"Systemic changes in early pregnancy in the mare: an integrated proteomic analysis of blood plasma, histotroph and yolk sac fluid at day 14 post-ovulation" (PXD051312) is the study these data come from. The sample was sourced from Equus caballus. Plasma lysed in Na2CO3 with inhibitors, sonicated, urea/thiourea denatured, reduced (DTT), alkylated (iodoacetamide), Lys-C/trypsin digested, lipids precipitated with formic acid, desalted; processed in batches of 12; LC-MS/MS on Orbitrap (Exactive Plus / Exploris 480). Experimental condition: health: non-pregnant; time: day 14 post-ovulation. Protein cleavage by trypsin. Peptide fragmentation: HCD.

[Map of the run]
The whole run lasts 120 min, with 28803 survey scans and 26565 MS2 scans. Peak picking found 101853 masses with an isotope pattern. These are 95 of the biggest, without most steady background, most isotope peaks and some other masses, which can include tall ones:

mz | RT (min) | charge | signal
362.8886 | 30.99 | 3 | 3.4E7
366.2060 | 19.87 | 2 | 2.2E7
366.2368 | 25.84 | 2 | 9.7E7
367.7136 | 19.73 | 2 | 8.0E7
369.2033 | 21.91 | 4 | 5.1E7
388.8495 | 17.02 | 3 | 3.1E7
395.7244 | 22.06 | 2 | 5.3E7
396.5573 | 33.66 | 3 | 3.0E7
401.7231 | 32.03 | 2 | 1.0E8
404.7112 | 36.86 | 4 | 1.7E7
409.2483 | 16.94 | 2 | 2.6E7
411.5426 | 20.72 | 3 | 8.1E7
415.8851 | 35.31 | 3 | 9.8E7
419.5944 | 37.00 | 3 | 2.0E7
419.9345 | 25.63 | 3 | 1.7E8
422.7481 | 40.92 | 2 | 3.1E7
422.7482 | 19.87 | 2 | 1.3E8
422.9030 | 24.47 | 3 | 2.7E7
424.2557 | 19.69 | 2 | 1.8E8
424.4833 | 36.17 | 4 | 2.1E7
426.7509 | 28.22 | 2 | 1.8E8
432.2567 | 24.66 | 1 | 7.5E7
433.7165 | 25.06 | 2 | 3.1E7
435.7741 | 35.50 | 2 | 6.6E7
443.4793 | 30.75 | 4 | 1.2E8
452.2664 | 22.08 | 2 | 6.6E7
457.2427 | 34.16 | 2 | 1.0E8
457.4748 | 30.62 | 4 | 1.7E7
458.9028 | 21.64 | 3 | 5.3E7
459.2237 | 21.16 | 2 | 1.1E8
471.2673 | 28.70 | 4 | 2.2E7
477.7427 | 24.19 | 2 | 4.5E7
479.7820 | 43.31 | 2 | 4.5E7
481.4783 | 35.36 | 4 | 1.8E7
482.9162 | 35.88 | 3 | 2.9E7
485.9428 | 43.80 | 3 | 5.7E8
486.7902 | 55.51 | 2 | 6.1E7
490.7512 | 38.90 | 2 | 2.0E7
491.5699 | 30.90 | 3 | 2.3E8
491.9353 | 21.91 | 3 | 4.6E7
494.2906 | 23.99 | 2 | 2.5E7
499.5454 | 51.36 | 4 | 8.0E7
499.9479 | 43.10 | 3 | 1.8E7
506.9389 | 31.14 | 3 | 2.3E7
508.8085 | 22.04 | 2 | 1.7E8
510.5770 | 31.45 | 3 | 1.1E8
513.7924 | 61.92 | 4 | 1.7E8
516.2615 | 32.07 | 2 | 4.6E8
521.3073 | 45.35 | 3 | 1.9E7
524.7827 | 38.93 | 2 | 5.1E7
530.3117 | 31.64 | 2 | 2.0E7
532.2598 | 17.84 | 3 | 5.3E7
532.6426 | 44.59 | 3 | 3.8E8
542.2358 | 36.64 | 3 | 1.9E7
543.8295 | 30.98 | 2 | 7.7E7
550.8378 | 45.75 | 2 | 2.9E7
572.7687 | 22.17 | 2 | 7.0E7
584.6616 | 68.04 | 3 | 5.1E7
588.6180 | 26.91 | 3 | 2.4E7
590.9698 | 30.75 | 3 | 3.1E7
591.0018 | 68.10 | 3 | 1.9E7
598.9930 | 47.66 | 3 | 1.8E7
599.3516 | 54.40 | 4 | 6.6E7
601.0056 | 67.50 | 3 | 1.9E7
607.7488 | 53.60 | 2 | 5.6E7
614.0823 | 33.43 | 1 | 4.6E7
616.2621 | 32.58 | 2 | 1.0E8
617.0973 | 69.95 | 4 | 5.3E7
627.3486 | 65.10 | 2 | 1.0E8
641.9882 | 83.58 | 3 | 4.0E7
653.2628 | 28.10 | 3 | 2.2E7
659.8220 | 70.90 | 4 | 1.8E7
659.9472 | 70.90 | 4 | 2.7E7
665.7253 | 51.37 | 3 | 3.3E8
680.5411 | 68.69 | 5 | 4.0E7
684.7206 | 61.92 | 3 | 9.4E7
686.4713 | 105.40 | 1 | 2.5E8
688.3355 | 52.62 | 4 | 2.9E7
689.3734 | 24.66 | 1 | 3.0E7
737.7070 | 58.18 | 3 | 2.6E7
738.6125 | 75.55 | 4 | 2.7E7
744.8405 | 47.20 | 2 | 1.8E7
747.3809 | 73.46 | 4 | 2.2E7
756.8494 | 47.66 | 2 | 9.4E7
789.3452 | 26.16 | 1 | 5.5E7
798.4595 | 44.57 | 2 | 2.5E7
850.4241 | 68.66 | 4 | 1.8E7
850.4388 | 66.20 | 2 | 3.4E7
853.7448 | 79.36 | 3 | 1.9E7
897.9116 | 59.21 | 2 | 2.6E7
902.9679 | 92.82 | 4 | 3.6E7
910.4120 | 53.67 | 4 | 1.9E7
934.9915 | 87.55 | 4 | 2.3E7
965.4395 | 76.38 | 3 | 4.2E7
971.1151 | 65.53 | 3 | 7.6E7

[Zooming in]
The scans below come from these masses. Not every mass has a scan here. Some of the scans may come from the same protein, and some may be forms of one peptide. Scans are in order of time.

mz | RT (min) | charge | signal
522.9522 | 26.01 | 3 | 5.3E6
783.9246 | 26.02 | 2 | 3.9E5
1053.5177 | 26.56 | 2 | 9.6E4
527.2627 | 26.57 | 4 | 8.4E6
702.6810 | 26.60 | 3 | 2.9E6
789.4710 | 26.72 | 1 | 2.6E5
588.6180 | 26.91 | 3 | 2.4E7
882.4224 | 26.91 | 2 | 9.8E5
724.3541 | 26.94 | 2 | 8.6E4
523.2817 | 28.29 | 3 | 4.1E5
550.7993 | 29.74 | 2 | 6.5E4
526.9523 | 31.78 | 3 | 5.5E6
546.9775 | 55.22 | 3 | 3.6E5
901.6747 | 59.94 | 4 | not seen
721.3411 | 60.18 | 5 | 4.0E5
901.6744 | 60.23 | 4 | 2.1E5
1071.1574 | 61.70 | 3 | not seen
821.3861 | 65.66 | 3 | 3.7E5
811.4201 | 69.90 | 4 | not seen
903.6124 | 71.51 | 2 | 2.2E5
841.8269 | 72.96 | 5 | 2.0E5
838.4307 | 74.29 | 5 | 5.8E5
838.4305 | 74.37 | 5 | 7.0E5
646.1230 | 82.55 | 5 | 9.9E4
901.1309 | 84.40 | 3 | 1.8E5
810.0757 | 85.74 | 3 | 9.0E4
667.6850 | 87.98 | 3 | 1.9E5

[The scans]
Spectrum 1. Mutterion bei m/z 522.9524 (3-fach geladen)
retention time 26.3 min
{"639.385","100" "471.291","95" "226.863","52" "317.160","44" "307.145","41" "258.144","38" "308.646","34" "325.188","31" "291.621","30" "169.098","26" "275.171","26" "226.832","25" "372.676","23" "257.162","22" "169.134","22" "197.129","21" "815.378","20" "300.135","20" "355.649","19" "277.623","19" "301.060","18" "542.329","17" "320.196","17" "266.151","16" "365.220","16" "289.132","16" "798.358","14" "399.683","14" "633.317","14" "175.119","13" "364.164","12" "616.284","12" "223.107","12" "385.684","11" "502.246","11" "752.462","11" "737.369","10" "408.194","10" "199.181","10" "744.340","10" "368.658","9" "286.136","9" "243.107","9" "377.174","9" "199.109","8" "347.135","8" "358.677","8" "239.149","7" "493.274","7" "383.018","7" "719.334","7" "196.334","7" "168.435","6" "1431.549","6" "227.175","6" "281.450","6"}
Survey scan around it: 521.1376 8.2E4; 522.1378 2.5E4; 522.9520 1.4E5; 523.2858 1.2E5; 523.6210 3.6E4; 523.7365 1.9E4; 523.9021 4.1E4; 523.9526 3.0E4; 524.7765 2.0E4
Suggested sequence: C[+57.0215]KVNNQALPAPVQK (near certain, 99%)
Protein: a variant or close relative of Immunoglobulin heavy constant mu (IGHM, A0A5F5PLA4)
Identified fragments: 275.171 -> y2 | 471.291 -> y4 | 542.329 -> y5 | 639.385 -> y6 | 320.196 -> y6++ | 752.462 -> y7 | 289.132 -> b2 | 502.246 -> b4 | 616.284 -> b5 | 308.646 -> b5++ | 744.340 -> b6 | 372.676 -> b6++ | 815.378 -> b7 | 408.194 -> b7++ | 257.162 -> y2-H2O | 258.144 -> y2-NH3 | 300.135 -> b5-NH3++ | 364.164 -> b6-NH3++ | 798.358 -> b7-NH3 | 399.683 -> b7-NH3++ | 169.098 -> internal PA | 169.134 -> internal PV-CO | 197.129 -> internal PV | 243.107 -> internal NQ | 266.151 -> internal PAP | 325.188 -> internal PVQ | 365.220 -> internal PAPV | 493.274 -> internal PAPVQ

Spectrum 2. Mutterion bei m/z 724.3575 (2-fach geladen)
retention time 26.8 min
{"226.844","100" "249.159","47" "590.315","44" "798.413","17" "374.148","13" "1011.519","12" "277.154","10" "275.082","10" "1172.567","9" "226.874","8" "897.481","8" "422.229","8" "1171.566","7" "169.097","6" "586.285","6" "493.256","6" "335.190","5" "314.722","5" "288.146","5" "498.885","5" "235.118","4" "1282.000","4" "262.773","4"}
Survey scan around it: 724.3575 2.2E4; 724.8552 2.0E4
Suggested sequence: YIC[+57.0215]NVAHPASSTK (very likely, 90%)
Protein: Immunoglobulin heavy constant mu (IGHM, A0A5F5PLA4)
Identified fragments: 335.190 -> y3 | 422.229 -> y4 | 493.256 -> y5 | 590.315 -> y6 | 798.413 -> y8 | 897.481 -> y9 | 1011.519 -> y10 | 1171.566 -> y11 | 586.285 -> y11++ | 277.154 -> b2 | 249.159 -> a2 | 169.097 -> internal PA | 235.118 -> internal HP | 275.082 -> internal C[+57.0215]N | 374.148 -> internal C[+57.0215]NV | 1172.567 -> y11 M+1

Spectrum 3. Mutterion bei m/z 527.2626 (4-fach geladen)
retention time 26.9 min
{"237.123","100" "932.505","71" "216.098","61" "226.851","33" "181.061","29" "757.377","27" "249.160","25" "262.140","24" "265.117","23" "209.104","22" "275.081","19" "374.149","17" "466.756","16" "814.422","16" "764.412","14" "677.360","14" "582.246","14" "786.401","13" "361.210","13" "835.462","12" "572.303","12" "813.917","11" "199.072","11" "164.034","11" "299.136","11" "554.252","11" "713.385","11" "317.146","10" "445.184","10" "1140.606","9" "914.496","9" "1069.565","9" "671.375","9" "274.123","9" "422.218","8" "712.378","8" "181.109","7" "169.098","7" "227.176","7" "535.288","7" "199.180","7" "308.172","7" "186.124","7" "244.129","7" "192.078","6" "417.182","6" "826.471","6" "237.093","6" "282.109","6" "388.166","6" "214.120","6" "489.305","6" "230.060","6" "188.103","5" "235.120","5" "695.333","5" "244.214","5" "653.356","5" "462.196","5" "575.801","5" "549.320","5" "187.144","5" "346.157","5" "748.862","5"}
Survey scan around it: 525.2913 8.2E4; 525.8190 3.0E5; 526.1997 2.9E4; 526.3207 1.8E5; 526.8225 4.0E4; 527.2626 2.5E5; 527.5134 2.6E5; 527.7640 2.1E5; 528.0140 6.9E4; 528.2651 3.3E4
Suggested sequence: SQTYIC[+57.0215]NVAHPASSTKVDK (near certain, 99%)
Protein: Immunoglobulin heavy constant mu (IGHM, A0A5F5PLA4)
Identified fragments: 262.140 -> y2 | 361.210 -> y3 | 181.109 -> y3++ | 489.305 -> y4 | 764.412 -> y7 | 835.462 -> y8 | 932.505 -> y9 | 466.756 -> y9++ | 1069.565 -> y10 | 535.288 -> y10++ | 1140.606 -> y11 | 677.360 -> y13++ | 757.377 -> y14++ | 813.917 -> y15++ | 216.098 -> b2 | 317.146 -> b3 | 244.129 -> y2-H2O | 914.496 -> y9-H2O | 748.862 -> y14-NH3++ | 199.072 -> b2-NH3 | 299.136 -> b3-H2O | 462.196 -> b4-H2O | 188.103 -> a2 | 169.098 -> internal PA | 186.124 -> internal NV-CO | 209.104 -> internal AH | 214.120 -> internal NV | 235.120 -> internal HP | 237.123 -> internal TY-CO | 265.117 -> internal TY | 274.123 -> internal IC[+57.0215] | 275.081 -> internal C[+57.0215]N | 308.172 -> internal VAH | 374.149 -> internal C[+57.0215]NV | 388.166 -> internal IC[+57.0215]N | 422.218 -> internal NVAH | 445.184 -> internal C[+57.0215]NVA | 572.303 -> internal PASSTK | 814.422 -> y15++ M+1

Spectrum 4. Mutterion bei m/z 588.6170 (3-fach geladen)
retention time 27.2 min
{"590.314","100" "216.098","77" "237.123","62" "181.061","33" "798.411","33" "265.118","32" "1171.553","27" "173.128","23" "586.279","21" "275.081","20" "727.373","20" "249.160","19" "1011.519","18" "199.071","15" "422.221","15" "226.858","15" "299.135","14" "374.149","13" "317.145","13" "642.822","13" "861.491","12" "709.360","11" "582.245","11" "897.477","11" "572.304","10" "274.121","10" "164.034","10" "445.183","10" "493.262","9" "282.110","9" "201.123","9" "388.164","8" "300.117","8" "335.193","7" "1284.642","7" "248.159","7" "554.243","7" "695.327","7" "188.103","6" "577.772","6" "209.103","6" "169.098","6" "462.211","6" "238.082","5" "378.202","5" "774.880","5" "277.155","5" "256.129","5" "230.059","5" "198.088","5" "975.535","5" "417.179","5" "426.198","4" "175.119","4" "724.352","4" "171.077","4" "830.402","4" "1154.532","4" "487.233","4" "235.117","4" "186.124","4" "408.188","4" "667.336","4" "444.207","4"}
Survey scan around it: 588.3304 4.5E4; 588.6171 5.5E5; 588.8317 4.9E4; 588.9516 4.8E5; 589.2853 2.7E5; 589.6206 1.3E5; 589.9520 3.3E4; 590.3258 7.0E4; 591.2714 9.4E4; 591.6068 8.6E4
Compared with scan 2, this peptide measures about 316.13 Da heavier. The two peak together, so the shorter may have broken off the longer in the ion source. Recurring here: scan 2's y4, y5, y6, y8, y9, y10, y11 and y11++.
Suggested sequence: SQTYIC[+57.0215]NVAHPASSTK (near certain, 99%)
Protein: Immunoglobulin heavy constant mu (IGHM, A0A5F5PLA4)
Identified fragments: 248.159 -> y2 | 335.193 -> y3 | 422.221 -> y4 | 493.262 -> y5 | 590.314 -> y6 | 727.373 -> y7 | 798.411 -> y8 | 897.477 -> y9 | 1011.519 -> y10 | 1171.553 -> y11 | 586.279 -> y11++ | 1284.642 -> y12 | 642.822 -> y12++ | 724.352 -> y13++ | 774.880 -> y14++ | 216.098 -> b2 | 317.145 -> b3 | 572.304 -> y6-H2O | 709.360 -> y7-H2O | 1154.532 -> y11-NH3 | 577.772 -> y11-NH3++ | 830.402 -> y15-NH3++ | 198.088 -> b2-H2O | 199.071 -> b2-NH3 | 299.135 -> b3-H2O | 300.117 -> b3-NH3 | 188.103 -> a2 | 169.098 -> internal PA | 209.103 -> internal AH | 235.117 -> internal HP | 237.123 -> internal TY-CO | 249.160 -> internal YI-CO | 256.129 -> internal PAS | 265.118 -> internal TY | 274.121 -> internal IC[+57.0215] | 275.081 -> internal C[+57.0215]N | 277.155 -> internal YI | 374.149 -> internal C[+57.0215]NV | 378.202 -> internal TYI | 388.164 -> internal IC[+57.0215]N | 444.207 -> internal PASST | 445.183 -> internal C[+57.0215]NVA | 487.233 -> internal IC[+57.0215]NV

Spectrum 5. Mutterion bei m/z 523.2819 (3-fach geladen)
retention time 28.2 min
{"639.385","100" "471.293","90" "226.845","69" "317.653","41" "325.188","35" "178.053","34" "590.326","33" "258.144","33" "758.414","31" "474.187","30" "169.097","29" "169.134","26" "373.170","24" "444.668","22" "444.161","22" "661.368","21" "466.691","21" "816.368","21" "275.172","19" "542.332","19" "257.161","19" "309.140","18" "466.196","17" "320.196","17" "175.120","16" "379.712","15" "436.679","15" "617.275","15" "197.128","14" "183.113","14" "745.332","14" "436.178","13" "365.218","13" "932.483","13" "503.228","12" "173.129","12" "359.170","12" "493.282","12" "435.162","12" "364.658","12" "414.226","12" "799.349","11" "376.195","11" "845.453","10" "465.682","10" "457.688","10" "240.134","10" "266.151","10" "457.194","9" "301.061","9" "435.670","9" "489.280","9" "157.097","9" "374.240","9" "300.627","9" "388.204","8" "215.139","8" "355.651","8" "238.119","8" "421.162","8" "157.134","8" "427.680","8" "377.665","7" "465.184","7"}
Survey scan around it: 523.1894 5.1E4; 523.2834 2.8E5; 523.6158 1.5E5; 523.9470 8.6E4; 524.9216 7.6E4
Compared with scan 1, this peptide measures about 0.99 Da heavier. The peaks in common include scan 1's y2, y4, y5, y6 and y6++. Shifted by that mass, divided by the ion's charge: scan 1's b4 to 503.228, b5 to 617.275, b5++ to 309.140, b6 to 745.332, b6++ to 373.170.
Suggested sequence: C[+57.0215]KVN[+0.9840]NQALPAPVQK (very likely, 90%) or C[+57.0215]KVNN[+0.9840]QALPAPVQK (long shot, 10%)
Protein: a variant or close relative of Immunoglobulin heavy constant mu (IGHM, A0A5F5PLA4)
Identified fragments (first sequence): 275.172 -> y2 | 374.240 -> y3 | 471.293 -> y4 | 542.332 -> y5 | 639.385 -> y6 | 320.196 -> y6++ | 388.204 -> b3 | 503.228 -> b4 | 617.275 -> b5 | 309.140 -> b5++ | 745.332 -> b6 | 373.170 -> b6++ | 816.368 -> b7 | 257.161 -> y2-H2O | 258.144 -> y2-NH3 | 300.627 -> b5-NH3++ | 364.658 -> b6-NH3++ | 799.349 -> b7-NH3 | 266.151 -> internal PAP | 325.188 -> internal PVQ | 365.218 -> internal PAPV | 493.282 -> internal PAPVQ

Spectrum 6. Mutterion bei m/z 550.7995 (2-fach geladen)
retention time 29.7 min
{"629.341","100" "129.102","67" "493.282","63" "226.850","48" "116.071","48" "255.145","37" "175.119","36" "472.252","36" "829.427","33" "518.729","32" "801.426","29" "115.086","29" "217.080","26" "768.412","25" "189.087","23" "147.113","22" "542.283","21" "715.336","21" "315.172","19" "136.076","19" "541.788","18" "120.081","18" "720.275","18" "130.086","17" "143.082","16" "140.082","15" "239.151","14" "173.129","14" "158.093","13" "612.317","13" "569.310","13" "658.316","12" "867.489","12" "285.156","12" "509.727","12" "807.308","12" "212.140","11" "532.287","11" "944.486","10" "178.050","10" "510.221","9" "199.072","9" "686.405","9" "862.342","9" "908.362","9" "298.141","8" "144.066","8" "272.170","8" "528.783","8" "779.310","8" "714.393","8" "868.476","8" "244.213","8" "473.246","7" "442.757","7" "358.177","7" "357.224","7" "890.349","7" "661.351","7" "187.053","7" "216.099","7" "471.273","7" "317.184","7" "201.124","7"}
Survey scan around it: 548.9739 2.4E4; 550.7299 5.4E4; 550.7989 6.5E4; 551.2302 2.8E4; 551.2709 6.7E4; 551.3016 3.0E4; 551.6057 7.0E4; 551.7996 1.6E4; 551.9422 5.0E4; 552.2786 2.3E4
Suggested sequence: DTVRPPYPR (very likely, 90%)
Protein: Vitronectin (VTN, F6V881)
Identified fragments: 175.119 -> y1 | 272.170 -> y2 | 532.287 -> y4 | 629.341 -> y5 | 315.172 -> y5++ | 442.757 -> y7++ | 493.282 -> y8++ | 217.080 -> b2 | 472.252 -> b4 | 569.310 -> b5 | 285.156 -> b5++ | 829.427 -> b7 | 158.093 -> y1-NH3 | 255.145 -> y2-NH3 | 612.317 -> y5-NH3 | 768.412 -> y6-NH3 | 867.489 -> y7-NH3 | 199.072 -> b2-H2O | 298.141 -> b3-H2O | 189.087 -> a2 | 801.426 -> a7 | 541.788 -> prec-H2O++ | 542.283 -> prec-NH3++ | 173.129 -> internal TV-CO | 201.124 -> internal TV | 357.224 -> internal TVR | 358.177 -> internal PPY | 136.076 -> immonium Y

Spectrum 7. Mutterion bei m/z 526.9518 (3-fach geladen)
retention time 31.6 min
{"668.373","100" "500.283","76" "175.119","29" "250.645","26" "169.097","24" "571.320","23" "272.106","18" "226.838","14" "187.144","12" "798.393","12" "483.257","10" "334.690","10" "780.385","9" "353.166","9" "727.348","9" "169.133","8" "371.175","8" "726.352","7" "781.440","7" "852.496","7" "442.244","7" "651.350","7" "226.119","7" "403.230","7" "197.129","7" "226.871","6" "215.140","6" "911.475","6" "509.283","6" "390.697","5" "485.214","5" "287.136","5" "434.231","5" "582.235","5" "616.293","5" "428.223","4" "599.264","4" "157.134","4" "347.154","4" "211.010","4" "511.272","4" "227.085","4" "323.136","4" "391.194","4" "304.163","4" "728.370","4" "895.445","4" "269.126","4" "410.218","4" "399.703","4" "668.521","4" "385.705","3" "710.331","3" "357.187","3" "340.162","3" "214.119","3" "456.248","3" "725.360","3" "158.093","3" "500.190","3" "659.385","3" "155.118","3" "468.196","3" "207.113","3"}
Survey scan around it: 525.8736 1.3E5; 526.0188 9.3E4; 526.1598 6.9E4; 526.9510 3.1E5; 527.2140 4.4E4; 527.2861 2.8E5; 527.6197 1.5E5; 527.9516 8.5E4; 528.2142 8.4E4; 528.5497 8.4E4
Suggested sequence: C[+39.9949]KVNNKALPAPVER (likely, 75%)
Protein: Immunoglobulin heavy constant mu (IGHM, A0A5F5PLA4), if the peptide is right
Identified fragments: 175.119 -> y1 | 304.163 -> y2 | 403.230 -> y3 | 500.283 -> y4 | 250.645 -> y4++ | 571.320 -> y5 | 668.373 -> y6 | 334.690 -> y6++ | 852.496 -> y8 | 272.106 -> b2 | 371.175 -> b3 | 485.214 -> b4 | 599.264 -> b5 | 798.393 -> b7 | 399.703 -> b7++ | 911.475 -> b8 | 158.093 -> y1-NH3 | 287.136 -> y2-NH3 | 483.257 -> y4-NH3 | 651.350 -> y6-NH3 | 353.166 -> b3-H2O | 468.196 -> b4-NH3 | 582.235 -> b5-NH3 | 710.331 -> b6-NH3 | 780.385 -> b7-H2O | 390.697 -> b7-H2O++ | 169.097 -> internal PA | 169.133 -> internal PV-CO | 197.129 -> internal PV | 214.119 -> internal VN | 357.187 -> internal NNK | 428.223 -> internal NNKA

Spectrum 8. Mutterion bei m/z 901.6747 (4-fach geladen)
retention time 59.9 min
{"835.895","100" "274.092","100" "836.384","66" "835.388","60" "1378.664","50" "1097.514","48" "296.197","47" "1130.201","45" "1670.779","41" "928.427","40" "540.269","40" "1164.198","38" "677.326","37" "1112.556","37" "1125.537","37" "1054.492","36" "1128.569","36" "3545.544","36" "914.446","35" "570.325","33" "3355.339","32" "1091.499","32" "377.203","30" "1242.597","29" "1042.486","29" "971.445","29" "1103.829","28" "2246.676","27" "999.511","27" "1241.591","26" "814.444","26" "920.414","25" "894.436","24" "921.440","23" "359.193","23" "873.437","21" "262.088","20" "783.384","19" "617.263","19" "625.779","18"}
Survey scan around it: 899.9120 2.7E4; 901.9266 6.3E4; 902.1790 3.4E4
Suggested sequence: LTVETNRWQQGTTFTC[+57.0215]AVMHEALHNHYTEK with an M+1 precursor (toss-up, 45%) or LTVETNRWQQ[+0.9840]GTTFTC[+57.0215]AVMHEALHNHYTEK (long shot, 30%)
Protein: Immunoglobulin heavy constant mu (IGHM, A0A5F5PLA4), if the peptide is right
Identified fragments (first sequence): 377.203 -> y3 | 540.269 -> y4 | 677.326 -> y5 | 928.427 -> y7 | 1112.556 -> y9 | 1241.591 -> y10 | 1378.664 -> y11 | 920.414 -> y15++ | 1130.201 -> y28+++ | 814.444 -> b7 | 1128.569 -> b9 | 359.193 -> y3-H2O | 296.197 -> b3-H2O | 873.437 -> b15-H2O++ | 1242.597 -> y10 M+1

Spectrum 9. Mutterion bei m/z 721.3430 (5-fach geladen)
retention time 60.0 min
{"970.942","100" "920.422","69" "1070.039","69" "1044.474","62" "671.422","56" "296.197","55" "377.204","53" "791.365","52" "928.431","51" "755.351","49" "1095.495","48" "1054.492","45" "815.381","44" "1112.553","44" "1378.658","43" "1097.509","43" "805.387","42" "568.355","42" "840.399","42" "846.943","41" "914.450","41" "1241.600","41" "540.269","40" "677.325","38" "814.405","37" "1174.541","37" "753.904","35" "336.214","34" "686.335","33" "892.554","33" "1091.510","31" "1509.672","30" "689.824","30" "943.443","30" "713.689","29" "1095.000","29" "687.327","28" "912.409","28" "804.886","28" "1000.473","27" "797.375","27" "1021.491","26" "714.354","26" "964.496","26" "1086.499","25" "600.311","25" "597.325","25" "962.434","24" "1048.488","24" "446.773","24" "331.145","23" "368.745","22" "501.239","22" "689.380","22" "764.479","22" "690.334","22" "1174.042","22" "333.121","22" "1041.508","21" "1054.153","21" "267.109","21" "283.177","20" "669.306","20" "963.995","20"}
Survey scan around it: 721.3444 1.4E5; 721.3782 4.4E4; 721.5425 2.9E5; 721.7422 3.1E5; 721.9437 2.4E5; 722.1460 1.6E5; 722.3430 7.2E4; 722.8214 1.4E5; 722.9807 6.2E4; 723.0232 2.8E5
Suggested sequence: LTVETNRWQQGTTFTC[+57.0215]AVMHEALHNHYTEK (near certain, 99%)
Protein: Immunoglobulin heavy constant mu (IGHM, A0A5F5PLA4)
Identified fragments: 377.204 -> y3 | 540.269 -> y4 | 677.325 -> y5 | 791.365 -> y6 | 928.431 -> y7 | 1041.508 -> y8 | 1112.553 -> y9 | 1241.600 -> y10 | 1378.658 -> y11 | 689.824 -> y11++ | 1509.672 -> y12 | 755.351 -> y12++ | 804.886 -> y13++ | 840.399 -> y14++ | 920.422 -> y15++ | 970.942 -> y16++ | 1044.474 -> y17++ | 1095.000 -> y18++ | 1174.042 -> y20++ | 1054.153 -> y26+++ | 962.434 -> y16-NH3++ | 1086.499 -> y18-NH3++ | 296.197 -> b3-H2O | 267.109 -> internal HE | 331.145 -> internal C[+57.0215]AV | 333.121 -> internal TC[+57.0215]A | 501.239 -> internal ETNR | 805.387 -> y13++ M+1 | 1054.492 -> y26+++ M+1 | 1095.495 -> y18++ M+1 | 1174.541 -> y20++ M+1

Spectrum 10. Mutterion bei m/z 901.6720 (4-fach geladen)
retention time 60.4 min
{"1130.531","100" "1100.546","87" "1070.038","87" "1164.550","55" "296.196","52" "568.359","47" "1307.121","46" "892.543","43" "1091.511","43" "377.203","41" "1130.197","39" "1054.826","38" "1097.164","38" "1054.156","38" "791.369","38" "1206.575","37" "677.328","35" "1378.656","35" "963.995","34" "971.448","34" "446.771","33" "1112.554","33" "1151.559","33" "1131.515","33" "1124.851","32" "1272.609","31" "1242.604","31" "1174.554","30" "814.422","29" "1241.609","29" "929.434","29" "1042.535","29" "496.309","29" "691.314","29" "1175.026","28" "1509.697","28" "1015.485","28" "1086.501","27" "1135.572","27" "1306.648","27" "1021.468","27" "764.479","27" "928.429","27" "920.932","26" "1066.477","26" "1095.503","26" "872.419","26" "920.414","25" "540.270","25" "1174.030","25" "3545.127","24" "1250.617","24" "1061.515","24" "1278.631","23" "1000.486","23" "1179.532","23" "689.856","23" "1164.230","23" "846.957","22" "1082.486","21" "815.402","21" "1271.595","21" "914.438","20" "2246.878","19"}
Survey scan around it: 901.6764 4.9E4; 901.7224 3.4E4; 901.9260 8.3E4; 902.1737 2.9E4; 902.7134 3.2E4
Relative to scan 9, this peptide measures about 0.98 Da heavier. Shared peaks include scan 9's y6, y7, y9, y10, y11, y12, y15++ and y20++.
Suggested sequence: LTVETN[+0.9840]RWQQGTTFTC[+57.0215]AVMHEALHNHYTEK (toss-up, 55%) or LTVETNRWQQ[+0.9840]GTTFTC[+57.0215]AVMHEALHNHYTEK (long shot, 15%) or LTVETNRWQ[+0.9840]QGTTFTC[+57.0215]AVMHEALHNHYTEK (long shot, 10%) or LTVETNRWQQGTTFTC[+57.0215]AVMHEALHNHYTEK with an M+1 precursor (long shot, 5%)
Protein: Immunoglobulin heavy constant mu (IGHM, A0A5F5PLA4)
Identified fragments (first sequence): 377.203 -> y3 | 540.270 -> y4 | 677.328 -> y5 | 791.369 -> y6 | 928.429 -> y7 | 1112.554 -> y9 | 1241.609 -> y10 | 1378.656 -> y11 | 1509.697 -> y12 | 920.414 -> y15++ | 1174.030 -> y20++ | 1130.531 -> y28+++ | 1086.501 -> y18-NH3++ | 296.196 -> b3-H2O | 929.434 -> y7 M+1 | 1242.604 -> y10 M+1

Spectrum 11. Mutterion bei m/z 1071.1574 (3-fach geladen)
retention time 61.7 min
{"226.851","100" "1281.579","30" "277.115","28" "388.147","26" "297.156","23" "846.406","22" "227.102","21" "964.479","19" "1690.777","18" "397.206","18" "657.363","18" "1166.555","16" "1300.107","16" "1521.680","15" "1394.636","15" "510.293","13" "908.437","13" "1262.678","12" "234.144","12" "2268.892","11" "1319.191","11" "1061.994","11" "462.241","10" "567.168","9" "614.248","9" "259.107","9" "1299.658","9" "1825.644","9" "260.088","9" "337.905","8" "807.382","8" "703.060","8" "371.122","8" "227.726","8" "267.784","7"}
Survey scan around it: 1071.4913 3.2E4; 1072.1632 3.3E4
Suggested sequence: SN[+0.9840]GQPEPETKYSTTPAQLDSDGSYFLYSK (very likely, 90%)
Protein: a variant or close relative of Immunoglobulin heavy constant mu (IGHM, A0A5F5PLA4)
Identified fragments: 234.144 -> y2 | 397.206 -> y3 | 510.293 -> y4 | 657.363 -> y5 | 964.479 -> y8 | 1166.555 -> y10 | 1281.579 -> y11 | 1394.636 -> y12 | 1690.777 -> y15 | 260.088 -> b3 | 388.147 -> b4 | 614.248 -> b6 | 1521.680 -> b14 | 371.122 -> b4-NH3 | 297.156 -> internal PAQ

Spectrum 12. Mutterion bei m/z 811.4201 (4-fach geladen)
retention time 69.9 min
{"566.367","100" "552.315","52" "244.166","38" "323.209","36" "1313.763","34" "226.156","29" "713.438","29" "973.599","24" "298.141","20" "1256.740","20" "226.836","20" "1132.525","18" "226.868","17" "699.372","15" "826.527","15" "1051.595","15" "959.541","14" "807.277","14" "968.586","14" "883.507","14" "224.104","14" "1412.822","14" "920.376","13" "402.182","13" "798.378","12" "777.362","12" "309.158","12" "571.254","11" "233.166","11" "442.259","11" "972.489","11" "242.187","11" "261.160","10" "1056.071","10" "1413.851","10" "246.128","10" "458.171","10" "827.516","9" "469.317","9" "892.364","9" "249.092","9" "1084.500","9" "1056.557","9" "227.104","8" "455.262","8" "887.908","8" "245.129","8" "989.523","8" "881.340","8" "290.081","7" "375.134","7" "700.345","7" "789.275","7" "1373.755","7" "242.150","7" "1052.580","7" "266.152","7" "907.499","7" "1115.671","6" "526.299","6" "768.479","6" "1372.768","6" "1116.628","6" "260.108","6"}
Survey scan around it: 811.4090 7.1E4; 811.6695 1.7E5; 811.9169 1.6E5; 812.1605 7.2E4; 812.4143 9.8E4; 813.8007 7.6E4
Suggested sequence: KIVIKEC[+57.0215]N[+0.9840]GC[+57.0215]PAEC[+57.0215]LGVGPSVFIFPPKPK (very likely, 85%)
Protein: Immunoglobulin heavy constant mu (IGHM, A0A5F5PLA4)
Identified fragments: 244.166 -> y2 | 469.317 -> y4 | 566.367 -> y5 | 713.438 -> y6 | 826.527 -> y7 | 973.599 -> y8 | 1256.740 -> y11 | 1313.763 -> y12 | 1412.822 -> y13 | 242.187 -> b2 | 226.156 -> y2-H2O | 298.141 -> internal PAE | 323.209 -> internal PPK | 458.171 -> internal C[+57.0215]PAE | 571.254 -> internal PAEC[+57.0215]L

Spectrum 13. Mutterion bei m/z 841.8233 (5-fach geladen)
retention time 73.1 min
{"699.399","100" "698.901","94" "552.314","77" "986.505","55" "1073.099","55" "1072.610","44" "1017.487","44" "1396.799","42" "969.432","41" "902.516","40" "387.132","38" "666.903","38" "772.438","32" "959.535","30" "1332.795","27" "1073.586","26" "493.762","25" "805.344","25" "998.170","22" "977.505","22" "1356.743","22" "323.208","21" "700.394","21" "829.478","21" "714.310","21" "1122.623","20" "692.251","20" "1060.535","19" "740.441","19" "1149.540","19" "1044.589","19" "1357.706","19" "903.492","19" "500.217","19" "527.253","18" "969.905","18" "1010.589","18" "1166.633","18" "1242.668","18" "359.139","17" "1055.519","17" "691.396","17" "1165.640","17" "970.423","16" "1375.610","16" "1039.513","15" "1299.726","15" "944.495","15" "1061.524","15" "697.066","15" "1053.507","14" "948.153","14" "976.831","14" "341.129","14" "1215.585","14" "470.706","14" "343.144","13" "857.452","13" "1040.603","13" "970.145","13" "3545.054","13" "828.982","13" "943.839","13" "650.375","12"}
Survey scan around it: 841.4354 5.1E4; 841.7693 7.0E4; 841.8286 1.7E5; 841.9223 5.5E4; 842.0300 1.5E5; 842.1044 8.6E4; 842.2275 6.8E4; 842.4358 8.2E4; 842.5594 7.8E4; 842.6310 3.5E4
Suggested sequence: IVIKEC[+57.0215]GGC[+57.0215]PTC[+57.0215]PEC[+57.0215]LSVGPSVFIFPPKPKDVLM[+15.9949]ISR with an M+1 precursor (very likely, 85%)
Protein: a variant or close relative of Immunoglobulin heavy constant mu (IGHM, A0A5F5PLA4)
Identified fragments: 1299.726 -> y11 | 650.375 -> y11++ | 1396.799 -> y12 | 698.901 -> y12++ | 772.438 -> y13++ | 828.982 -> y14++ | 902.516 -> y15++ | 1072.610 -> y19++ | 1165.640 -> y21++ | 943.839 -> y25+++ | 857.452 -> b8 | 1017.487 -> b9 | 1215.585 -> b11 | 1375.610 -> b12 | 959.535 -> y8-H2O | 1332.795 -> y12-CH4SO | 666.903 -> y12-CH4SO++ | 740.441 -> y13-CH4SO++ | 1040.603 -> y19-CH4SO++ | 1357.706 -> y24-H2O++ | 323.208 -> internal PPK | 341.129 -> internal C[+57.0215]PT-H2O | 359.139 -> internal C[+57.0215]PT | 387.132 -> internal C[+57.0215]PE | 500.217 -> internal PEC[+57.0215]L | 699.399 -> y12++ M+1 | 829.478 -> y14++ M+1

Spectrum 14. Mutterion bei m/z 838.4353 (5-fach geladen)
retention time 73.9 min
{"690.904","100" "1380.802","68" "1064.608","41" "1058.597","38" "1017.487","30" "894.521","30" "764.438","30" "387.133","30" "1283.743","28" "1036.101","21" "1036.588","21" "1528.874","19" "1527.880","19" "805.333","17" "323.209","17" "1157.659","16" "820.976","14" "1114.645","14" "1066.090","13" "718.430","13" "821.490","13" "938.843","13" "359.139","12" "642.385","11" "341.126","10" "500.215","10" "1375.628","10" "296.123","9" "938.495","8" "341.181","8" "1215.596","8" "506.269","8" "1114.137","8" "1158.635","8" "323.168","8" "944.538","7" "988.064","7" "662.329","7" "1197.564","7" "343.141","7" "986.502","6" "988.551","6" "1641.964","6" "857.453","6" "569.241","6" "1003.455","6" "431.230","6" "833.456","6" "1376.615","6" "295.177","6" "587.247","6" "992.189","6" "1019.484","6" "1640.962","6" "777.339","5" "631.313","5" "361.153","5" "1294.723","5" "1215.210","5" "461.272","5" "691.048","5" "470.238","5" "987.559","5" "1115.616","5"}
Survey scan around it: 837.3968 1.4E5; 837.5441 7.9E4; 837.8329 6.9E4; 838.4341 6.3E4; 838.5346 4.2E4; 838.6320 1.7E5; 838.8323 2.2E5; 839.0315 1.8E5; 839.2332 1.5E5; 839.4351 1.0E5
Suggested sequence: IVIKEC[+57.0215]GGC[+57.0215]PTC[+57.0215]PEC[+57.0215]LSVGPSVFIFPPKPKDVLMISR (very likely, 90%)
Protein: a variant or close relative of Immunoglobulin heavy constant mu (IGHM, A0A5F5PLA4)
Identified fragments: 506.269 -> y4 | 718.430 -> y6 | 833.456 -> y7 | 1058.597 -> y9 | 1283.743 -> y11 | 642.385 -> y11++ | 1380.802 -> y12 | 690.904 -> y12++ | 1527.880 -> y13 | 764.438 -> y13++ | 1640.962 -> y14 | 820.976 -> y14++ | 894.521 -> y15++ | 987.559 -> y17++ | 1036.101 -> y18++ | 1064.608 -> y19++ | 1114.137 -> y20++ | 1157.659 -> y21++ | 938.495 -> y25+++ | 857.453 -> b8 | 1017.487 -> b9 | 1215.596 -> b11 | 1375.628 -> b12 | 944.538 -> y8-NH3 | 1197.564 -> b11-H2O | 323.209 -> internal PPK | 341.126 -> internal C[+57.0215]PT-H2O | 341.181 -> internal PKD | 343.141 -> internal C[+57.0215]LS-H2O | 359.139 -> internal C[+57.0215]PT | 361.153 -> internal C[+57.0215]LS | 387.133 -> internal C[+57.0215]PE | 431.230 -> internal PSVF | 500.215 -> internal PEC[+57.0215]L | 587.247 -> internal PEC[+57.0215]LS | 988.064 -> y17++ M+1 | 1114.645 -> y20++ M+1 | 1528.874 -> y13 M+1 | 1641.964 -> y14 M+1

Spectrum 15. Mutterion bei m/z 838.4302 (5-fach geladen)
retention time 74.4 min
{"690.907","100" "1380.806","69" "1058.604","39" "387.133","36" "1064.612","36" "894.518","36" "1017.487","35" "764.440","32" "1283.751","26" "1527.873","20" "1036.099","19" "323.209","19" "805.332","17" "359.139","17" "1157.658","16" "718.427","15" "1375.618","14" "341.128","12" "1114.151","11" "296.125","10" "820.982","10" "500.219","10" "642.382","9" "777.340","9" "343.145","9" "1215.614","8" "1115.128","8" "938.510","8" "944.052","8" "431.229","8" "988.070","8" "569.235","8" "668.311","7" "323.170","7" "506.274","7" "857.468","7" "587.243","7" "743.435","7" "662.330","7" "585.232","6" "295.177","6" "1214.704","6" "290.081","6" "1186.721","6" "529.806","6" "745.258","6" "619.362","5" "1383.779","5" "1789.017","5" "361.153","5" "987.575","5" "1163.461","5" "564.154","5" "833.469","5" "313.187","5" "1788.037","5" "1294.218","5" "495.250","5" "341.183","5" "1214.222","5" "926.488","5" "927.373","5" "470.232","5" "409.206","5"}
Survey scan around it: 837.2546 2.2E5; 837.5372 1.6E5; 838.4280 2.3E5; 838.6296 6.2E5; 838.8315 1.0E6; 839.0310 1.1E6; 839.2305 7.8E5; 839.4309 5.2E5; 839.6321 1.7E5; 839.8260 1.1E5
Same precursor as scan 14. Recurring here: scan 14's y14++, y15++, y17++, y18++, y19++, y20++, y21++ and y25+++.
Suggested sequence: IVIKEC[+57.0215]GGC[+57.0215]PTC[+57.0215]PEC[+57.0215]LSVGPSVFIFPPKPKDVLMISR (near certain, 99%)
Protein: a variant or close relative of Immunoglobulin heavy constant mu (IGHM, A0A5F5PLA4)
Identified fragments: 506.274 -> y4 | 619.362 -> y5 | 718.427 -> y6 | 1058.604 -> y9 | 529.806 -> y9++ | 1283.751 -> y11 | 642.382 -> y11++ | 1380.806 -> y12 | 690.907 -> y12++ | 1527.873 -> y13 | 764.440 -> y13++ | 820.982 -> y14++ | 1788.037 -> y15 | 894.518 -> y15++ | 944.052 -> y16++ | 987.575 -> y17++ | 1036.099 -> y18++ | 1064.612 -> y19++ | 1114.151 -> y20++ | 1157.658 -> y21++ | 1294.218 -> y23++ | 938.510 -> y25+++ | 1017.487 -> b9 | 1375.618 -> b12 | 290.081 -> internal EC[+57.0215] | 323.209 -> internal PPK | 341.128 -> internal C[+57.0215]PT-H2O | 341.183 -> internal PKD | 343.145 -> internal C[+57.0215]LS-H2O | 359.139 -> internal C[+57.0215]PT | 361.153 -> internal C[+57.0215]LS | 387.133 -> internal C[+57.0215]PE | 431.229 -> internal PSVF | 500.219 -> internal PEC[+57.0215]L | 585.232 -> internal PTC[+57.0215]PE | 988.070 -> y17++ M+1

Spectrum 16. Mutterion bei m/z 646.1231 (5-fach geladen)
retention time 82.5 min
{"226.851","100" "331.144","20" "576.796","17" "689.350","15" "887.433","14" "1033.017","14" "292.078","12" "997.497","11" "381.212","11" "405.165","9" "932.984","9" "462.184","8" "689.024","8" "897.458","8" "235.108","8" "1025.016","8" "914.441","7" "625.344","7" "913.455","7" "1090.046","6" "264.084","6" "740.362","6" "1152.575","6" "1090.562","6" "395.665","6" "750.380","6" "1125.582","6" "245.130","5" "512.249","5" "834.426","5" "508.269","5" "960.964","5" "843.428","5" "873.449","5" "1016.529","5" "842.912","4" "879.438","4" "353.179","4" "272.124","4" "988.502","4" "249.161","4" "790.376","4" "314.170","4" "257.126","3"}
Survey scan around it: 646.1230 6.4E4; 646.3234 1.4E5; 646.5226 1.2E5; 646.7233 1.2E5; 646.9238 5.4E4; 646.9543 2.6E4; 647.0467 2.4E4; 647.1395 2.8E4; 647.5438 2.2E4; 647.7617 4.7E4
Suggested sequence: AVC[+57.0215]MLSNTTAIAEAWARLDHKFDLMYAK (near certain, 99%)
Protein: Tubulin alpha 4a (TUBA4A, A0A9L0TMJ7)
Identified fragments: 381.212 -> y3 | 512.249 -> y4 | 625.344 -> y5 | 740.362 -> y6 | 887.433 -> y7 | 508.269 -> y8++ | 1152.575 -> y9 | 576.796 -> y9++ | 897.458 -> y14++ | 932.984 -> y15++ | 997.497 -> y16++ | 1033.017 -> y17++ | 689.024 -> y17+++ | 750.380 -> y19+++ | 331.144 -> b3 | 462.184 -> b4 | 988.502 -> y16-H2O++ | 272.124 -> internal AEA | 314.170 -> internal IAE

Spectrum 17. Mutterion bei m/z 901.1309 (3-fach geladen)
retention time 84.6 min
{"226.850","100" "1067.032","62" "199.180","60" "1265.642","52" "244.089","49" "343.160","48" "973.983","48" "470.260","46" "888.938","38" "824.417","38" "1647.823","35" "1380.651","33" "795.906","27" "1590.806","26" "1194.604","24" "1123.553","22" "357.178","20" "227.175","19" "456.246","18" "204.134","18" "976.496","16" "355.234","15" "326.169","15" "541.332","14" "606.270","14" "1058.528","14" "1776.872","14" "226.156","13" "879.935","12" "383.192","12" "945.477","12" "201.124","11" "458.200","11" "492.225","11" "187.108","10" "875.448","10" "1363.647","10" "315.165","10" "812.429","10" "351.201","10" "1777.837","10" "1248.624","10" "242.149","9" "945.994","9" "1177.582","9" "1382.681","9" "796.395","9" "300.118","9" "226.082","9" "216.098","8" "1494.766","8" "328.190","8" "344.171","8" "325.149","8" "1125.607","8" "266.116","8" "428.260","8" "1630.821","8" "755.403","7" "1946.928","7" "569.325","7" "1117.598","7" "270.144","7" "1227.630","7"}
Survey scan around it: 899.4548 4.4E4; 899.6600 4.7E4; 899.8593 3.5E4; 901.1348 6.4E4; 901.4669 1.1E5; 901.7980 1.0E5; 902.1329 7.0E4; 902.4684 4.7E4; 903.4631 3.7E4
Suggested sequence: LIQDVWGIEGPIDAAFTRINC[+57.0215]QGK (near certain, 99%)
Protein: Vitronectin (VTN, F6V881)
Identified fragments: 204.134 -> y2 | 492.225 -> y4 | 606.270 -> y5 | 875.448 -> y7 | 976.496 -> y8 | 1123.553 -> y9 | 1194.604 -> y10 | 1265.642 -> y11 | 1380.651 -> y12 | 1590.806 -> y14 | 795.906 -> y14++ | 1647.823 -> y15 | 824.417 -> y15++ | 1776.872 -> y16 | 888.938 -> y16++ | 945.477 -> y17++ | 973.983 -> y18++ | 1067.032 -> y19++ | 227.175 -> b2 | 355.234 -> b3 | 470.260 -> b4 | 569.325 -> b5 | 755.403 -> b6 | 812.429 -> b7 | 187.108 -> y2-NH3 | 315.165 -> y3-NH3 | 1177.582 -> y10-NH3 | 1248.624 -> y11-NH3 | 1363.647 -> y12-NH3 | 879.935 -> y16-H2O++ | 1058.528 -> y19-NH3++ | 199.180 -> a2 | 541.332 -> a5 | 242.149 -> internal IQ | 326.169 -> internal PID | 343.160 -> internal QDV | 357.178 -> internal IQD | 383.192 -> internal GPID | 456.246 -> internal IQDV | 458.200 -> internal DVWG

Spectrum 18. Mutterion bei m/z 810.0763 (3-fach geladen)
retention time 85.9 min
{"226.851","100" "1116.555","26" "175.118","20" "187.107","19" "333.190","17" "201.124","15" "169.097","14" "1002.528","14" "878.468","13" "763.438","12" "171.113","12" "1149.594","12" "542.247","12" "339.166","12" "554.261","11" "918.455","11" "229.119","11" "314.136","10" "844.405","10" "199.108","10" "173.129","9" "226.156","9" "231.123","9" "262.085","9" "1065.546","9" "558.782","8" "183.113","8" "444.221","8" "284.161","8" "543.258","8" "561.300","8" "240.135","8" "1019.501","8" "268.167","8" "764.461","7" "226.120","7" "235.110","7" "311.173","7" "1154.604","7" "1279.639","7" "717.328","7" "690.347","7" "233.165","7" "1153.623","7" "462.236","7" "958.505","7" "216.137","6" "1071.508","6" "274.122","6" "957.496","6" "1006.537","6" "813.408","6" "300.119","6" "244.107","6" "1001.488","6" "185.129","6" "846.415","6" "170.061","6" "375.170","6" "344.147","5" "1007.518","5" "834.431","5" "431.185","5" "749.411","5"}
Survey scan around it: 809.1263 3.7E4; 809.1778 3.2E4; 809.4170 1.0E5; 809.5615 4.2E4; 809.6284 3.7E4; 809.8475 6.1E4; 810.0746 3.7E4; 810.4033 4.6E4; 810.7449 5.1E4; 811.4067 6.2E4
Suggested sequence: VSVTC[+57.0215]LVKDFYPTDIDIEWK (near certain, 99%)
Protein: Immunoglobulin heavy constant mu (IGHM, A0A5F5PLA4)
Identified fragments: 333.190 -> y2 | 462.236 -> y3 | 690.347 -> y5 | 918.455 -> y7 | 1019.501 -> y8 | 1116.555 -> y9 | 558.782 -> y9++ | 1279.639 -> y10 | 187.107 -> b2 | 1002.528 -> b9 | 1149.594 -> b10 | 813.408 -> b14++ | 444.221 -> y3-H2O | 1001.488 -> y8-H2O | 169.097 -> b2-H2O | 268.167 -> b3-H2O | 314.136 -> internal PTD | 344.147 -> internal DID | 375.170 -> internal TC[+57.0215]L | 542.247 -> internal PTDID | 554.261 -> internal KDFY

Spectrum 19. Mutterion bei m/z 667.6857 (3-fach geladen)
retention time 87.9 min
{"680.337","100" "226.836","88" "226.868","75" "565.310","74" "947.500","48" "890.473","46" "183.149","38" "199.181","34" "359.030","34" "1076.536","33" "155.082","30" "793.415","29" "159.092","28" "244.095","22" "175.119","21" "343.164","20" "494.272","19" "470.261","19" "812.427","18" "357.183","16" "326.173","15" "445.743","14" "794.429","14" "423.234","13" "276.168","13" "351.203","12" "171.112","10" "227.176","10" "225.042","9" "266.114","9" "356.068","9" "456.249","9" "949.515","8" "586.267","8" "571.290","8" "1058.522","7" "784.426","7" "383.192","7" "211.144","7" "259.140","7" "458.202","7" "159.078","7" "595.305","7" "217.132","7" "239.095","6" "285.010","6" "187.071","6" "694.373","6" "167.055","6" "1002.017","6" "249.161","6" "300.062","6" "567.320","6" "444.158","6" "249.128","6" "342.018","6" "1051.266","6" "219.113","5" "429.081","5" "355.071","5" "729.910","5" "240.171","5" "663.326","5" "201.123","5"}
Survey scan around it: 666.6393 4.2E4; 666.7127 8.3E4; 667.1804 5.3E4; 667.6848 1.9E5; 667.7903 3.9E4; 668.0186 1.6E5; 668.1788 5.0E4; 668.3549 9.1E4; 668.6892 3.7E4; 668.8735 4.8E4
Compared with scan 17, this peptide measures about 700.34 Da lighter. Recurring here: that scan's b2, b4 and b7. Moved by the same mass: that scan's y7 to 175.119 (y1 here), y8 to 276.168 (y2 here), y10 to 494.272 (y4 here), y11 to 565.310 (y5 here), y14 to 890.473 (y8 here).
Suggested sequence: LIQDVWGIEGPIDAAFTR (near certain, 99%)
Protein: Vitronectin (VTN, F6V881)
Identified fragments: 175.119 -> y1 | 276.168 -> y2 | 423.234 -> y3 | 494.272 -> y4 | 565.310 -> y5 | 680.337 -> y6 | 793.415 -> y7 | 890.473 -> y8 | 445.743 -> y8++ | 947.500 -> y9 | 1076.536 -> y10 | 227.176 -> b2 | 470.261 -> b4 | 812.427 -> b7 | 259.140 -> y2-NH3 | 1058.522 -> y10-H2O | 794.429 -> b7-H2O | 199.181 -> a2 | 155.082 -> internal GP | 159.078 -> internal EG-CO | 171.112 -> internal GI | 183.149 -> internal PI-CO | 187.071 -> internal EG | 211.144 -> internal PI | 219.113 -> internal AF | 326.173 -> internal PID | 383.192 -> internal GPID | 456.249 -> internal IQDV | 458.202 -> internal DVWG | 159.092 -> immonium W

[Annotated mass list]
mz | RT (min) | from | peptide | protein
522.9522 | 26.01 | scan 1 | C[+57.0215]KVNNQALPAPVQK | a variant or close relative of IGHM
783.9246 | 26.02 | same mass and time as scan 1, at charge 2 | C[+57.0215]KVNNQALPAPVQK | a variant or close relative of IGHM
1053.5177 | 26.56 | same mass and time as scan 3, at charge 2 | SQTYIC[+57.0215]NVAHPASSTKVDK | IGHM
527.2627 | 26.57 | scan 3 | SQTYIC[+57.0215]NVAHPASSTKVDK | IGHM
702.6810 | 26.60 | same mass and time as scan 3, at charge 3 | SQTYIC[+57.0215]NVAHPASSTKVDK | IGHM
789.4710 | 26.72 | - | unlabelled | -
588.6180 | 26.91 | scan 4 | SQTYIC[+57.0215]NVAHPASSTK | IGHM
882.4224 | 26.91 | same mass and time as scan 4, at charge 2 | SQTYIC[+57.0215]NVAHPASSTK | IGHM
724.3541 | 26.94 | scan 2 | YIC[+57.0215]NVAHPASSTK | IGHM
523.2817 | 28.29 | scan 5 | C[+57.0215]KVN[+0.9840]NQALPAPVQK (site uncertain) | a variant or close relative of IGHM
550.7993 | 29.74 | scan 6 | DTVRPPYPR | VTN
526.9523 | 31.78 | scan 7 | C[+39.9949]KVNNKALPAPVER (uncertain) | IGHM, if the peptide is right
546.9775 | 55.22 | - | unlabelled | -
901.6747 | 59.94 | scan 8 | LTVETNRWQQGTTFTC[+57.0215]AVMHEALHNHYTEK with an M+1 precursor (only a guess) | IGHM, if the peptide is right
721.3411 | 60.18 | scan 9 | LTVETNRWQQGTTFTC[+57.0215]AVMHEALHNHYTEK | IGHM
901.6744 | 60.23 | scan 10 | LTVETN[+0.9840]RWQQGTTFTC[+57.0215]AVMHEALHNHYTEK (uncertain) | IGHM
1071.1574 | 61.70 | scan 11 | SN[+0.9840]GQPEPETKYSTTPAQLDSDGSYFLYSK | a variant or close relative of IGHM
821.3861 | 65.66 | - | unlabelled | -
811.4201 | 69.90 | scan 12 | KIVIKEC[+57.0215]N[+0.9840]GC[+57.0215]PAEC[+57.0215]LGVGPSVFIFPPKPK | IGHM
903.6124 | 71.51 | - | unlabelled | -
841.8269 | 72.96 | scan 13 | IVIKEC[+57.0215]GGC[+57.0215]PTC[+57.0215]PEC[+57.0215]LSVGPSVFIFPPKPKDVLM[+15.9949]ISR with an M+1 precursor | a variant or close relative of IGHM
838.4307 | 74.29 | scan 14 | IVIKEC[+57.0215]GGC[+57.0215]PTC[+57.0215]PEC[+57.0215]LSVGPSVFIFPPKPKDVLMISR | a variant or close relative of IGHM
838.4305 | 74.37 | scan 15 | IVIKEC[+57.0215]GGC[+57.0215]PTC[+57.0215]PEC[+57.0215]LSVGPSVFIFPPKPKDVLMISR | a variant or close relative of IGHM
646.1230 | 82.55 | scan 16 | AVC[+57.0215]MLSNTTAIAEAWARLDHKFDLMYAK | TUBA4A
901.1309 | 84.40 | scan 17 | LIQDVWGIEGPIDAAFTRINC[+57.0215]QGK | VTN
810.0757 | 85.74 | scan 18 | VSVTC[+57.0215]LVKDFYPTDIDIEWK | IGHM
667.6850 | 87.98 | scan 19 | LIQDVWGIEGPIDAAFTR | VTN

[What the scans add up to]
- Scans 1, 2, 3, 4, 5, 9, 10, 11, 12, 13, 14, 15 and 18: 9 peptides of Immunoglobulin heavy constant mu (IGHM, A0A5F5PLA4) or of its close relatives. Scans 7 and 8 may belong here too.
- Scans 6, 17 and 19: 3 peptides of Vitronectin (VTN, F6V881). These scans cover residues 199-222 and 462-470 of its 485 residues.